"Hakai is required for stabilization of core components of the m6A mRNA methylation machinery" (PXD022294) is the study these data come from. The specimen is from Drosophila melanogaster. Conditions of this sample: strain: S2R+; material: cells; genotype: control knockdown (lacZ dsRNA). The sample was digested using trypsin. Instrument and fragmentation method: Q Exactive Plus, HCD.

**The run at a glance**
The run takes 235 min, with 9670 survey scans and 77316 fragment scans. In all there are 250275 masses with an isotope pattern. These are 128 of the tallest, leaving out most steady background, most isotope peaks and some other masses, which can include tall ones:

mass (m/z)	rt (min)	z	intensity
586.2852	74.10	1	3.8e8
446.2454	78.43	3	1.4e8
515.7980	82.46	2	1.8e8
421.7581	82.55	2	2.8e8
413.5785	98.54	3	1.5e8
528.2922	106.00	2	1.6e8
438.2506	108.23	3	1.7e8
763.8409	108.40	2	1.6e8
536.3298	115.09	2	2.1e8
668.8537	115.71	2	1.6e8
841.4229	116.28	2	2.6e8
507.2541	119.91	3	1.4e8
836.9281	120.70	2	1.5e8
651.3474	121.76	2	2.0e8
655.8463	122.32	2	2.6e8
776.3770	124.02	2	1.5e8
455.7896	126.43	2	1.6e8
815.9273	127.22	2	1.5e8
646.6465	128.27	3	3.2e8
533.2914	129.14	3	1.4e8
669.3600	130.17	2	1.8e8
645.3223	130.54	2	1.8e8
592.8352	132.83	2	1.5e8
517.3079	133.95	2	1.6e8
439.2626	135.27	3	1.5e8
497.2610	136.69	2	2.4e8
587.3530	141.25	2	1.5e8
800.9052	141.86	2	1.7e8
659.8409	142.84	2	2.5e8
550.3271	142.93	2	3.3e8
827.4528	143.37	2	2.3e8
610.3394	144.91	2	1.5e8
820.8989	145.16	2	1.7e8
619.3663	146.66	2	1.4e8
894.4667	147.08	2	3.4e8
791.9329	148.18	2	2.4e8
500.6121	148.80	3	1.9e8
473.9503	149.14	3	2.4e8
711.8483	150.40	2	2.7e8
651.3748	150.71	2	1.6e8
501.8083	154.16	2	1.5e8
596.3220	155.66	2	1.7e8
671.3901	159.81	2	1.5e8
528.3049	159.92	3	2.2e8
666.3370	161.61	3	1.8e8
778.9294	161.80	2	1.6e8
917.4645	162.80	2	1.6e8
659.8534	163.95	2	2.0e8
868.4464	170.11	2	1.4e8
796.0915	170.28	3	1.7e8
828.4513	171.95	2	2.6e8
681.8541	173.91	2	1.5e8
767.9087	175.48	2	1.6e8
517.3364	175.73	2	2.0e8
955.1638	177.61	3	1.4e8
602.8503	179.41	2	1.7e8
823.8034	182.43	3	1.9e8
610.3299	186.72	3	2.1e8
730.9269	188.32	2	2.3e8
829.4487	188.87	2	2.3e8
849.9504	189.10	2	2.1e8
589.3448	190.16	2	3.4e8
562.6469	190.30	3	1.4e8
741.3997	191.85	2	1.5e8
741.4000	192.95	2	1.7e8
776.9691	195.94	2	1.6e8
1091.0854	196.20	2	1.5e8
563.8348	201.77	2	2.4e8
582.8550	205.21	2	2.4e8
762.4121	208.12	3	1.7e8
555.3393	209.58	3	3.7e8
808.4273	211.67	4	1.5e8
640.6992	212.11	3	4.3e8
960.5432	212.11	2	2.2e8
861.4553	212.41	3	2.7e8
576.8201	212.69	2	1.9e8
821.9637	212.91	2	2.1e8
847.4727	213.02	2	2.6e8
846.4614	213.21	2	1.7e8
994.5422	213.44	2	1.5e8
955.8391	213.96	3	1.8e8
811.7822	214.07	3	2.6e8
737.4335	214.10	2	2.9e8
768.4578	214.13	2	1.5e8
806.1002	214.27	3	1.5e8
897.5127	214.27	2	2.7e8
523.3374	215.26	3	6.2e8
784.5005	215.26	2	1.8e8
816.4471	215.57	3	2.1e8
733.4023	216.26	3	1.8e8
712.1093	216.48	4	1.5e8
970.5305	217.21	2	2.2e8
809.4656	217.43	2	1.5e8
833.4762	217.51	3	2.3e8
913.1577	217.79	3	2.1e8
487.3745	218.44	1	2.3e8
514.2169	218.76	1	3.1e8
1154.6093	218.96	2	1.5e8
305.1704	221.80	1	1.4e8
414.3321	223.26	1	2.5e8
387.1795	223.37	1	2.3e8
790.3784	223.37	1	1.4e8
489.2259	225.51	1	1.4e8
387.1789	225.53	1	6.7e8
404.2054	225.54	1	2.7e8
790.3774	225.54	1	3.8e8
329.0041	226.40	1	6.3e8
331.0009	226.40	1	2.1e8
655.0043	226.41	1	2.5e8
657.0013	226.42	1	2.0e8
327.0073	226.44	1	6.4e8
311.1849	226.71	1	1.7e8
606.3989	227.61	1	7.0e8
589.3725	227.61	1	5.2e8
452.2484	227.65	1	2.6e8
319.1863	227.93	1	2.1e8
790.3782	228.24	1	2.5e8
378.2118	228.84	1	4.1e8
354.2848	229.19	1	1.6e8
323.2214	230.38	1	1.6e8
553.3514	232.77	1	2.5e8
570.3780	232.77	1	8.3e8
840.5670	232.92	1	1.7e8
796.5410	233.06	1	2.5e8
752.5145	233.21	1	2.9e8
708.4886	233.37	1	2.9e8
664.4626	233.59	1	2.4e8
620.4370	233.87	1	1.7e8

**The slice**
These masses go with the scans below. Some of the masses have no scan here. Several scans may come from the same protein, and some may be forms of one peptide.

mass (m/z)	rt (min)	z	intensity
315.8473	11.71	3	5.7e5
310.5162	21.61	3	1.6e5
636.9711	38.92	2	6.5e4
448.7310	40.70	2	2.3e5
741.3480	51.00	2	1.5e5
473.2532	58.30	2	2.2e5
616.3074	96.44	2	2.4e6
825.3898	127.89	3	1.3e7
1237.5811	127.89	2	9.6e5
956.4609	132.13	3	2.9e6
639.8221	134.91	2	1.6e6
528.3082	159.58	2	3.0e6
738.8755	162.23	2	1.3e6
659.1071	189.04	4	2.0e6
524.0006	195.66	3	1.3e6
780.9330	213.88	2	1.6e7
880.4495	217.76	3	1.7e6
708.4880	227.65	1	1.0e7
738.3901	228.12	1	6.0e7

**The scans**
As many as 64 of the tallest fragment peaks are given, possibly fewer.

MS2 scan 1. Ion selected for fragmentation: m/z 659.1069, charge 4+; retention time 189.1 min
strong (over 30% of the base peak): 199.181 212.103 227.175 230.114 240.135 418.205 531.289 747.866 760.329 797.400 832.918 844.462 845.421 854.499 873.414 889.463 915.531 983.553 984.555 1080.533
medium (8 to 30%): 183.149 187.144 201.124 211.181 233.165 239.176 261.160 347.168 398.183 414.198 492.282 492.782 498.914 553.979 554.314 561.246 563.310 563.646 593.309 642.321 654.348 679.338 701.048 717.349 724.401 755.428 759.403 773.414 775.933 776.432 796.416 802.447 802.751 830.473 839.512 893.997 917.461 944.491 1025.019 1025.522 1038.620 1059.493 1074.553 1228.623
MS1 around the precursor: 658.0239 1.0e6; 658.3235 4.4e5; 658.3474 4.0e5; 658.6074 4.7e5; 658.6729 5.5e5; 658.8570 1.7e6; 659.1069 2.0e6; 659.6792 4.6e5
Potential peptides: no confident match

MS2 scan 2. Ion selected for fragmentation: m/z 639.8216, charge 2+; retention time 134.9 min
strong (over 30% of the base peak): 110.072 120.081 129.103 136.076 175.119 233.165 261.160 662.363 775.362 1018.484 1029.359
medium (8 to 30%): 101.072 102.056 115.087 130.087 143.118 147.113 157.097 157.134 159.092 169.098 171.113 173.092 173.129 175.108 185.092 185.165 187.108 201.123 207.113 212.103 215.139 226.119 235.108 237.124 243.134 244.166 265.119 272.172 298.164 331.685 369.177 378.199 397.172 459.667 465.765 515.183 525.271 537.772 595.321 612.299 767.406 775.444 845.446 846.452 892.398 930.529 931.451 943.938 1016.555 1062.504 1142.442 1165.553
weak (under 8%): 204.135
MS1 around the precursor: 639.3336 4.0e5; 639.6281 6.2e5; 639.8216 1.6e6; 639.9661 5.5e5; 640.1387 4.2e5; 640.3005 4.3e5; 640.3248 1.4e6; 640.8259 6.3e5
Potential peptides:
1) LFSGVYSFSSGK, almost certain
Source protein: NADH-ubiquinone oxidoreductase chain 4 (mt:ND4, P18931)
Peak identities:
mz,ion
120.081,F immonium
129.103,y(1)-H2O
130.087,y(1)-NH3
136.076,Y immonium
147.113,y(1)
187.108,y(2)-NH3
204.135,y(2)
233.165,a(2)
261.160,b(2)
378.199,y(4)
525.271,y(5)
612.299,y(6)
775.362,y(7)
931.451,y(9)
1018.484,y(10)
1165.553,y(11)

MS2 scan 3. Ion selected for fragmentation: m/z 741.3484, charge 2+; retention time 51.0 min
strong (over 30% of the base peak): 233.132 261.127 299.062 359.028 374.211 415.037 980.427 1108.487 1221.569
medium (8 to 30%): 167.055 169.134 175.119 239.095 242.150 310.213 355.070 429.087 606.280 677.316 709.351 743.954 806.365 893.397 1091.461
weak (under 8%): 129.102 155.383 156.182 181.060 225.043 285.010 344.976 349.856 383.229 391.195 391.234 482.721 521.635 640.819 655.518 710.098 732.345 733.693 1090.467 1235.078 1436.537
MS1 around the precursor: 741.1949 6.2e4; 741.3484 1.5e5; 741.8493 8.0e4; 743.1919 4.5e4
Potential peptides:
1) M[Oxidation]IIQSSEANTSER, almost certain
Source protein: Protein rotatin homolog (ana3, A1Z8X3)
Peak identities:
mz,ion
175.119,y(1)
233.132,a(2)
242.150,internal-IQ
261.127,b(2)
310.213,b(3)-CH4SO
374.211,b(3)
391.195,y(3)
606.280,y(5)
677.316,y(6)
709.351,precursor-CH4SO²⁺
732.345,precursor-H2O²⁺
806.365,y(7)
893.397,y(8)
980.427,y(9)
1090.467,y(10)-H2O
1091.461,y(10)-NH3
1108.487,y(10)
1221.569,y(11)

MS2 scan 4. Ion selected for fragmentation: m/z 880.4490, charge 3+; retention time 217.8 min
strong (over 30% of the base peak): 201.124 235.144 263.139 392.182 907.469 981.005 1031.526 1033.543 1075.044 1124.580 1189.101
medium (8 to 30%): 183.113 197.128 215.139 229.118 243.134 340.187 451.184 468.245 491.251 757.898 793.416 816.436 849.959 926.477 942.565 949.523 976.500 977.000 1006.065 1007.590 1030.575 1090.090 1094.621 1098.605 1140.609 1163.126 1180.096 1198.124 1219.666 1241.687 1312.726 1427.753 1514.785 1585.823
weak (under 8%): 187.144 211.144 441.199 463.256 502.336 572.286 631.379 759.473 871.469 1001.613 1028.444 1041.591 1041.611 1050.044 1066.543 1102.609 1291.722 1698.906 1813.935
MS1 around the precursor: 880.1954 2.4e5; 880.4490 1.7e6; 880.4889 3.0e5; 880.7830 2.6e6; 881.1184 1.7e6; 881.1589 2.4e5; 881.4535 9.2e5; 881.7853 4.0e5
Potential peptides:
1) YVEVSTFDIASDAFSTFKELLTR, almost certain
Source protein: Protein Mo25 (Mo25, P91891)
Peak identities:
mz,ion
187.144,internal-LT-CO
197.128,internal-LT-H2O
201.124,internal-VE-CO
215.139,internal-LT
229.118,internal-VE
235.144,a(2)
243.134,internal-EL
263.139,b(2)
392.182,b(3)
451.184,internal-STFD
463.256,a(4)
491.251,b(4)
502.336,y(4)
631.379,y(5)
757.898,y(13)²⁺
759.473,y(6)
793.416,y(14)²⁺
849.959,y(15)²⁺
907.469,y(16)²⁺
981.005,y(17)²⁺
1007.590,y(8)
1031.526,y(18)²⁺
1075.044,y(19)²⁺
1094.621,y(9)
1124.580,y(20)²⁺
1180.096,y(21)-H2O²⁺
1189.101,y(21)²⁺
1241.687,y(10)
1312.726,y(11)
1427.753,y(12)
1514.785,y(13)
1585.823,y(14)
1698.906,y(15)
1813.935,y(16)

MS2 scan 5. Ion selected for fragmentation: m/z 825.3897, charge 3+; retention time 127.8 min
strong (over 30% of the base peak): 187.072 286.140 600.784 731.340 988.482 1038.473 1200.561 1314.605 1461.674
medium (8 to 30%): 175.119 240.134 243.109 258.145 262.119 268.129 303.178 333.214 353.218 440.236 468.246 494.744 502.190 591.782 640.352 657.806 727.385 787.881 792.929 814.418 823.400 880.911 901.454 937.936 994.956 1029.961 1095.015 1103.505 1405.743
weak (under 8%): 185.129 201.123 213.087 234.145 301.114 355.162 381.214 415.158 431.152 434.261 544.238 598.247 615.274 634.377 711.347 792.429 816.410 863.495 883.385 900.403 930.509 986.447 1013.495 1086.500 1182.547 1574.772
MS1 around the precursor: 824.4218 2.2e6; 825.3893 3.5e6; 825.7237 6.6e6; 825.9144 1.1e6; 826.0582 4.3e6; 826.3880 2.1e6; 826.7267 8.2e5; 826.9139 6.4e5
Potential peptides:
1) EGVLSNNDAIFNPDSSSSSLHQR, almost certain
Source protein: Elongation of very long chain fatty acids protein (CG9798, Q95T98)
Peak identities:
mz,ion
175.119,y(1)
185.129,internal-AI
187.072,b(2)
201.123,internal-LS
213.087,internal-PD
258.145,a(3)
262.119,internal-FN
268.129,b(3)-H2O
286.140,b(3)
301.114,internal-NDA
303.178,y(2)
381.214,b(4)-H2O
415.158,internal-NNDA
431.152,internal-SNND
440.236,y(3)
468.246,b(5)-H2O
494.744,y(9)²⁺
591.782,y(11)-H2O²⁺
600.784,y(11)²⁺
640.352,y(5)
657.806,y(12)²⁺
727.385,y(6)
731.340,y(13)²⁺
787.881,y(14)²⁺
814.418,y(7)
823.400,y(15)²⁺
880.911,y(16)²⁺
883.385,b(9)-NH3
900.403,b(9)
901.454,y(8)
937.936,y(17)²⁺
986.447,y(18)-NH3²⁺
988.482,y(9)
994.956,y(18)²⁺
1013.495,b(10)
1029.961,y(19)-NH3²⁺
1038.473,y(19)²⁺
1086.500,b(21)²⁺
1095.015,y(20)²⁺
1103.505,y(10)
1182.547,y(11)-H2O
1200.561,y(11)
1314.605,y(12)
1461.674,y(13)

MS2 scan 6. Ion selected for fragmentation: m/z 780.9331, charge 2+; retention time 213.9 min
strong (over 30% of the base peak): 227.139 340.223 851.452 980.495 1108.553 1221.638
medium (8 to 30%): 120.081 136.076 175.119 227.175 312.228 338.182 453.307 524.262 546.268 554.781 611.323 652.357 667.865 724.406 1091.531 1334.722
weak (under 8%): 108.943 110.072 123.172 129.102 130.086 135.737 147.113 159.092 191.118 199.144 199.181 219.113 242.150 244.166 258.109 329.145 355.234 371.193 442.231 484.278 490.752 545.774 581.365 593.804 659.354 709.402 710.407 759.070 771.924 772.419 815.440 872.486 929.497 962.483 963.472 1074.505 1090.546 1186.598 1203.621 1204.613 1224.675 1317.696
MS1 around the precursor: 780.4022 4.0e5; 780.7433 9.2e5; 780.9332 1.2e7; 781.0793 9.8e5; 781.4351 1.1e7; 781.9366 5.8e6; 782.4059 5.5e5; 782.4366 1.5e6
Potential peptides:
1) [Acetyl]-AIILQEAQKWYR, almost certain
Source protein: Elongation of very long chain fatty acids protein (CG9798, Q95T98)
Peak identities:
mz,ion
136.076,Y immonium
159.092,W immonium
175.119,y(1)
199.144,a(2)
199.181,internal-II-CO
227.139,b(2)
227.175,internal-II
242.150,internal-LQ
258.109,internal-QE
312.228,a(3)
329.145,internal-QEA
338.182,y(2)
340.223,b(3)
355.234,internal-ILQ
371.193,internal-LQE
442.231,internal-LQEA
453.307,b(4)
484.278,internal-ILQE
490.752,y(7)²⁺
524.262,y(3)
545.774,y(8)-H2O²⁺
546.268,y(8)-NH3²⁺
554.781,y(8)²⁺
581.365,b(5)
611.323,y(9)²⁺
652.357,y(4)
659.354,y(10)-NH3²⁺
667.865,y(10)²⁺
710.407,b(6)
724.406,y(11)²⁺
771.924,precursor-H2O²⁺
772.419,precursor-NH3²⁺
851.452,y(6)
962.483,y(7)-H2O
963.472,y(7)-NH3
980.495,y(7)
1090.546,y(8)-H2O
1091.531,y(8)-NH3
1108.553,y(8)
1203.621,y(9)-H2O
1204.613,y(9)-NH3
1221.638,y(9)
1317.696,y(10)-NH3
1334.722,y(10)

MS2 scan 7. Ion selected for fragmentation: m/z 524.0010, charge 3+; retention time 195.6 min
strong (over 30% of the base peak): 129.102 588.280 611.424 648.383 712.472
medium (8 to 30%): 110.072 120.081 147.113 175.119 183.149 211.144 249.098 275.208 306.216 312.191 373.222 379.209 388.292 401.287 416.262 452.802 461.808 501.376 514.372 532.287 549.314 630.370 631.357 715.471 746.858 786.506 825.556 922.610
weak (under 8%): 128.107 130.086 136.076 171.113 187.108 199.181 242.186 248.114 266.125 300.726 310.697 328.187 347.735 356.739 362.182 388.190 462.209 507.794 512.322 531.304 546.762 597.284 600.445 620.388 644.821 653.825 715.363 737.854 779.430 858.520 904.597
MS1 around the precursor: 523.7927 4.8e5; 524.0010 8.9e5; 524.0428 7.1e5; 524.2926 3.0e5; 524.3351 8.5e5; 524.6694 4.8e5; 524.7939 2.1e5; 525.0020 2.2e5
Potential peptides:
1) QHILGVPLTPLLLR, almost certain
Source protein: Protein rotatin homolog (ana3, A1Z8X3)
Peak identities:
mz,ion
110.072,H immonium
171.113,internal-LG
175.119,y(1)
183.149,internal-PL-CO
211.144,internal-PL
248.114,b(2)-H2O
249.098,b(2)-NH3
266.125,b(2)
306.216,y(5)²⁺
312.191,internal-PLT
347.735,y(6)-H2O²⁺
356.739,y(6)²⁺
362.182,b(3)-NH3
373.222,b(7)²⁺
379.209,b(3)
401.287,y(3)
452.802,y(8)-H2O²⁺
461.808,y(8)²⁺
514.372,y(4)
531.304,b(5)-H2O
532.287,b(5)-NH3
549.314,b(5)
611.424,y(5)
620.388,a(6)
630.370,b(6)-H2O
631.357,b(6)-NH3
648.383,b(6)
712.472,y(6)
825.556,y(7)
858.520,b(8)
904.597,y(8)-H2O
922.610,y(8)

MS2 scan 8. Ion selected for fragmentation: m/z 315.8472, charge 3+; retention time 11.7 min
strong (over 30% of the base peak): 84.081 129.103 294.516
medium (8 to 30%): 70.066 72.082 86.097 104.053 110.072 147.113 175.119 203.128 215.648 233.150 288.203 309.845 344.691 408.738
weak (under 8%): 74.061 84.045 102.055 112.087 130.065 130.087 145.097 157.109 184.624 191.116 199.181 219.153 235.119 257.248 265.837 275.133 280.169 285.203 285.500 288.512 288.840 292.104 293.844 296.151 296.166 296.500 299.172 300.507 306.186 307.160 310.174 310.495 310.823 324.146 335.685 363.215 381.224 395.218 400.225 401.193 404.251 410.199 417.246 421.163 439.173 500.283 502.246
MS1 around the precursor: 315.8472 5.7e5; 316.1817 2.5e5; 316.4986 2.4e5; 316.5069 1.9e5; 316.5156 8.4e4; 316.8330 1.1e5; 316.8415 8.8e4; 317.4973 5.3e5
Potential peptides:
1) RKPM[Oxidation]ELR, almost certain
Source protein: Elongation of very long chain fatty acids protein (CG9798, Q95T98)
Peak identities:
mz,ion
70.066,P immonium
84.045,E-H2O immonium
84.081,K-NH3 immonium
86.097,L/I immonium
102.055,E immonium
104.053,M immonium
112.087,R-NH3 immonium
157.109,y(1)-H2O
175.119,y(1)
285.203,b(2)
288.203,y(2)
294.516,precursor-CH4SO³⁺
309.845,precursor-H2O³⁺
310.174,precursor-NH3³⁺
395.218,y(6)²⁺
417.246,y(3)
500.283,y(4)-CH4SO

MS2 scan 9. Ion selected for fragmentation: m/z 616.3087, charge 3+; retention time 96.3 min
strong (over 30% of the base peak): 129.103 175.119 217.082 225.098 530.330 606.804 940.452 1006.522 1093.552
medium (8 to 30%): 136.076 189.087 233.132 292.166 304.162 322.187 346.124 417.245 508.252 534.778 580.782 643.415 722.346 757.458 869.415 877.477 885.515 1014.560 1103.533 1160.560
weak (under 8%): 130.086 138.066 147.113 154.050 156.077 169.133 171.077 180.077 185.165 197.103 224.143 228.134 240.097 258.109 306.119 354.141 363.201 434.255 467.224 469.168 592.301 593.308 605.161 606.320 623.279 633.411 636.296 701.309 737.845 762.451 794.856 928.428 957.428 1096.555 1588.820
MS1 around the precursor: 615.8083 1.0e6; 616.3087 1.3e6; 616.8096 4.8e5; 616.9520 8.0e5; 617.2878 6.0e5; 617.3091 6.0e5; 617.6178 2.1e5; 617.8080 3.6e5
Potential peptides: none found

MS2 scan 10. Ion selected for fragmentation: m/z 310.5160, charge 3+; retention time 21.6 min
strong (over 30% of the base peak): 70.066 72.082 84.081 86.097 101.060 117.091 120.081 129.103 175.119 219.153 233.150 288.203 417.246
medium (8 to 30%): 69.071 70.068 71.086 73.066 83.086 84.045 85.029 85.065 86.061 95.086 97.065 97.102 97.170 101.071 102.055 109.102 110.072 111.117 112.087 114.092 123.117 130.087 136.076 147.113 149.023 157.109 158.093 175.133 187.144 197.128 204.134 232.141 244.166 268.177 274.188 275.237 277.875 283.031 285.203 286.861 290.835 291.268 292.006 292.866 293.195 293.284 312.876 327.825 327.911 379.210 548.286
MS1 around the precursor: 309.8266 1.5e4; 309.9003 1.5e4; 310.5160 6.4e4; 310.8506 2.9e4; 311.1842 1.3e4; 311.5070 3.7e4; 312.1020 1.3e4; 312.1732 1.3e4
Relative to scan 8, the neutral mass is about 15.99 Da lighter. The peaks in common include that scan's b(2), y(1), y(2) and y(3).
Potential peptides:
1) RKPMELR, almost certain
Source protein: Elongation of very long chain fatty acids protein (CG9798, Q95T98)
Peak identities:
mz,ion
70.066,P immonium
84.045,E-H2O immonium
84.081,K-NH3 immonium
86.097,L/I immonium
102.055,E immonium
112.087,R-NH3 immonium
157.109,y(1)-H2O
158.093,y(1)-NH3
175.119,y(1)
268.177,b(2)-NH3
285.203,b(2)
288.203,y(2)
417.246,y(3)
548.286,y(4)

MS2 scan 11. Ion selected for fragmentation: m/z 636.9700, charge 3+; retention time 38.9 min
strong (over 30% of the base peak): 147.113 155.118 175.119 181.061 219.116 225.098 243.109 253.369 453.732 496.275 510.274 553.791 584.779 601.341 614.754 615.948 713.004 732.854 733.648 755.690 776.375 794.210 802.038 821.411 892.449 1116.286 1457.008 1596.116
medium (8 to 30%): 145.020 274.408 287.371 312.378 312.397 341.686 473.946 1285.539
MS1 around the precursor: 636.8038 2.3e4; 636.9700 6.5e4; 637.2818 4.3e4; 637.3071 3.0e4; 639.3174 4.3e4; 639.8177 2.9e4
Potential peptides: no peptide assigned

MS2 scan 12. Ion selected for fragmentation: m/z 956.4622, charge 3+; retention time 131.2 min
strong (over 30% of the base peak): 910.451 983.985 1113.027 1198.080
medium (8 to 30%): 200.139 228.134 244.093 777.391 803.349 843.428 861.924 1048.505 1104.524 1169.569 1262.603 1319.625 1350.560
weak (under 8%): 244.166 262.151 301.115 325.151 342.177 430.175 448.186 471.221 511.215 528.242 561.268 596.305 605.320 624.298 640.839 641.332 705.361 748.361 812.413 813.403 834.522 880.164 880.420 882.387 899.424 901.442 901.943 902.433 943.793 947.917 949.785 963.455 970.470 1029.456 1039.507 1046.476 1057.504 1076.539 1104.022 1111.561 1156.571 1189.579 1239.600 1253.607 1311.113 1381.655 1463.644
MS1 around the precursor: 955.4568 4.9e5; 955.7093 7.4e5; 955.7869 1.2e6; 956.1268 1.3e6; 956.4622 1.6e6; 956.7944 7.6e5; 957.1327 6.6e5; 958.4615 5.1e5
Potential peptides: no peptide assigned

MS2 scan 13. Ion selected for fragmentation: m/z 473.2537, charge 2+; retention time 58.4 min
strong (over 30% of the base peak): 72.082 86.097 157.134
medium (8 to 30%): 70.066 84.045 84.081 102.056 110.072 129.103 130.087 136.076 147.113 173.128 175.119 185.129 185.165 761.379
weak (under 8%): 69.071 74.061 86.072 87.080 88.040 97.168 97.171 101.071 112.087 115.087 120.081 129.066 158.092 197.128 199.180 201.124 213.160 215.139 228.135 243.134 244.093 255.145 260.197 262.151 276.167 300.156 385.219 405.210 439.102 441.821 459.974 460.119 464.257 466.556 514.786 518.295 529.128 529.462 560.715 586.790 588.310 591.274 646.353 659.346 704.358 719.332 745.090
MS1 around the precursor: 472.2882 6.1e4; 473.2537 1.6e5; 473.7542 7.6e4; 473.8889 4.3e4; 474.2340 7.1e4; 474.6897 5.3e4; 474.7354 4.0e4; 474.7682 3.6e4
Potential peptides:
1) ALDQIETR, almost certain
Source protein: Protein rotatin homolog (ana3, A1Z8X3)
Peak identities:
mz,ion
74.061,T immonium
84.045,E-H2O immonium
86.097,L/I immonium
88.040,D immonium
101.071,Q immonium
102.056,E immonium
112.087,R-NH3 immonium
157.134,a(2)
158.092,y(1)-NH3
175.119,y(1)
185.129,b(2)
276.167,y(2)
300.156,b(3)
405.210,y(3)
518.295,y(4)
646.353,y(5)
761.379,y(6)

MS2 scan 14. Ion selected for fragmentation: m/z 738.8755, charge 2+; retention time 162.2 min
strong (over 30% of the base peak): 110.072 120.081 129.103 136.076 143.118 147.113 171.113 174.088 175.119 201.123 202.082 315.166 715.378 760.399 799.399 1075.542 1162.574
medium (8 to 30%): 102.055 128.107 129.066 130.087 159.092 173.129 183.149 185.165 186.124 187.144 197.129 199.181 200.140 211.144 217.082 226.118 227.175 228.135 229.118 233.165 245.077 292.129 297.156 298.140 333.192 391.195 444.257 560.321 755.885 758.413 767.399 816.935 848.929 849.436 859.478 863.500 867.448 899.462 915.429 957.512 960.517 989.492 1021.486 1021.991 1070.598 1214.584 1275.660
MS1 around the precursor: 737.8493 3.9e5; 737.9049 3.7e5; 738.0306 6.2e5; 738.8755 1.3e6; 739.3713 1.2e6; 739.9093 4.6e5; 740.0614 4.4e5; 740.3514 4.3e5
Potential peptides:
1) NSLSDTVAENLWK, highly likely
Source protein: Protein rotatin homolog (ana3, A1Z8X3)
Peak identities:
mz,ion
102.055,E immonium
129.103,y(1)-H2O
130.087,y(1)-NH3
147.113,y(1)
159.092,W immonium
174.088,a(2)
202.082,b(2)
297.156,b(3)-H2O
298.140,b(3)-NH3
315.166,b(3)
333.192,y(2)
560.321,y(4)
760.399,y(6)
960.517,y(8)
1075.542,y(9)
1162.574,y(10)
1275.660,y(11)

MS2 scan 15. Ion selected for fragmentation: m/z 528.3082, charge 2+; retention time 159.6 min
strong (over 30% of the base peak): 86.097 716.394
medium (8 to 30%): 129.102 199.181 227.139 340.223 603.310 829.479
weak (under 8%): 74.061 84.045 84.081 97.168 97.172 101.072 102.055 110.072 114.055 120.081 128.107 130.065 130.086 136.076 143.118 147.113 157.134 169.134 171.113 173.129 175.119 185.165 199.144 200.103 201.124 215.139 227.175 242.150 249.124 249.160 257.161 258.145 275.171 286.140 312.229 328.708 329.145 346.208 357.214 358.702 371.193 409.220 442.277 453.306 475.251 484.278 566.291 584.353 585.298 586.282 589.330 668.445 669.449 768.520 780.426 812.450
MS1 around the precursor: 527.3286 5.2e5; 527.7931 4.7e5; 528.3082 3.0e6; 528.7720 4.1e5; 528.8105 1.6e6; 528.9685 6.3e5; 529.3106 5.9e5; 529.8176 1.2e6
Compared with scan 6, this peptide measures about 505.25 Da lighter. The peaks in common include that scan's b(2), b(3) and b(4). Moved by the same mass, divided by the ion's charge: scan 6's y(6) to 346.208 (y(3) here), y(7) to 475.251 (y(4) here), y(8) to 603.310 (y(5) here), y(9) to 716.394 (y(6) here), y(9)²⁺ to 358.702 (y(6)²⁺ here).
Potential peptides:
1) [Acetyl]-AIILQEAQK, almost certain
Source protein: Elongation of very long chain fatty acids protein (CG9798, Q95T98)
Peak identities:
mz,ion
84.045,E-H2O immonium
84.081,K-NH3 immonium
86.097,L/I immonium
101.072,Q immonium
102.055,E immonium
114.055,b(1)
129.102,y(1)-H2O
130.086,y(1)-NH3
147.113,y(1)
199.144,a(2)
199.181,internal-II-CO
200.103,internal-AQ
227.139,b(2)
227.175,internal-II
242.150,internal-LQ
257.161,y(2)-H2O
258.145,y(2)-NH3
275.171,y(2)
312.229,a(3)
329.145,internal-QEA
340.223,b(3)
346.208,y(3)
358.702,y(6)²⁺
371.193,internal-LQE
453.306,b(4)
475.251,y(4)
484.278,internal-ILQE
585.298,y(5)-H2O
586.282,y(5)-NH3
603.310,y(5)
716.394,y(6)
812.450,y(7)-NH3
829.479,y(7)

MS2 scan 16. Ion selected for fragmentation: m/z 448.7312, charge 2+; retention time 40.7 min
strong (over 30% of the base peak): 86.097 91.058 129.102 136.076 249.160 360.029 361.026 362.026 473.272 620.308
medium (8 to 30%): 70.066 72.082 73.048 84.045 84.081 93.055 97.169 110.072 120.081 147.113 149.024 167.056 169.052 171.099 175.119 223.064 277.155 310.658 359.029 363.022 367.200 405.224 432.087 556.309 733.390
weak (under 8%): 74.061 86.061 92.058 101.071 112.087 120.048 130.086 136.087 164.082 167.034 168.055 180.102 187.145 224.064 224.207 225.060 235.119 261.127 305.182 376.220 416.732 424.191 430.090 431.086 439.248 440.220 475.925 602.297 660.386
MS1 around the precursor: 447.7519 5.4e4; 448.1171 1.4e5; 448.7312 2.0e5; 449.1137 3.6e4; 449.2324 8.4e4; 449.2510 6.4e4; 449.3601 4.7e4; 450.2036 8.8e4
Potential peptides:
1) YLM[Oxidation]PAGTK, almost certain
Source protein: Transmembrane protein 14 homolog (CG5532, Q9W1K0)
Peak identities:
mz,ion
70.066,P immonium
74.061,T immonium
84.081,K-NH3 immonium
86.097,L/I immonium
129.102,y(1)-H2O
130.086,y(1)-NH3
136.076,Y immonium
147.113,y(1)
180.102,y(4)-NH3²⁺
249.160,a(2)
277.155,b(2)
305.182,y(3)
310.658,y(6)²⁺
367.200,y(7)²⁺
376.220,y(4)
416.732,precursor-CH4SO²⁺
424.191,b(3)
440.220,precursor-NH3²⁺
473.272,y(5)
556.309,y(6)-CH4SO
602.297,y(6)-H2O
620.308,y(6)
733.390,y(7)

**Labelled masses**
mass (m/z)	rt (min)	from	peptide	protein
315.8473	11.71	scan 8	RKPM[Oxidation]ELR	Elongation of very long chain fatty acids protein (Q95T98)
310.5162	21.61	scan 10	RKPMELR	Elongation of very long chain fatty acids protein (Q95T98)
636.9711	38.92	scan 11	unknown	-
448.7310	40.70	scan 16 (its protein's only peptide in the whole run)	YLM[Oxidation]PAGTK	CG5532 (rests on one peptide)
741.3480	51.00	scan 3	M[Oxidation]IIQSSEANTSER	ana3
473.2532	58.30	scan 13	ALDQIETR	ana3
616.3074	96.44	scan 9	unknown	-
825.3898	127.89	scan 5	EGVLSNNDAIFNPDSSSSSLHQR	Elongation of very long chain fatty acids protein (Q95T98)
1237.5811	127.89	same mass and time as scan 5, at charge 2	EGVLSNNDAIFNPDSSSSSLHQR	Elongation of very long chain fatty acids protein (Q95T98)
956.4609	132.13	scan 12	unknown	-
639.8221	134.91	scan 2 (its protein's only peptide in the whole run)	LFSGVYSFSSGK	mt:ND4 (rests on one peptide)
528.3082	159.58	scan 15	[Acetyl]-AIILQEAQK	Elongation of very long chain fatty acids protein (Q95T98)
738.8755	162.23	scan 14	NSLSDTVAENLWK	ana3
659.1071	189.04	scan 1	unknown	-
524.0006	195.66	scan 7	QHILGVPLTPLLLR	ana3
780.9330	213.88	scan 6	[Acetyl]-AIILQEAQKWYR	Elongation of very long chain fatty acids protein (Q95T98)
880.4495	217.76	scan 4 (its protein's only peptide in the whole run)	YVEVSTFDIASDAFSTFKELLTR	Mo25 (rests on one peptide)
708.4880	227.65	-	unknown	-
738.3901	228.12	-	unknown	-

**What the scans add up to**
- Scans 3, 7, 13 and 14: 4 peptides of Protein rotatin homolog (ana3, A1Z8X3). These scans cover residues 30-37, 560-573, 575-587 and 998-1010 of its 1977 residues.
- Scans 5, 6, 8, 10 and 15: 4 peptides of Elongation of very long chain fatty acids protein (CG9798, Q95T98). These scans cover residues 2-13, 58-64 and 329-351 of its 354 residues.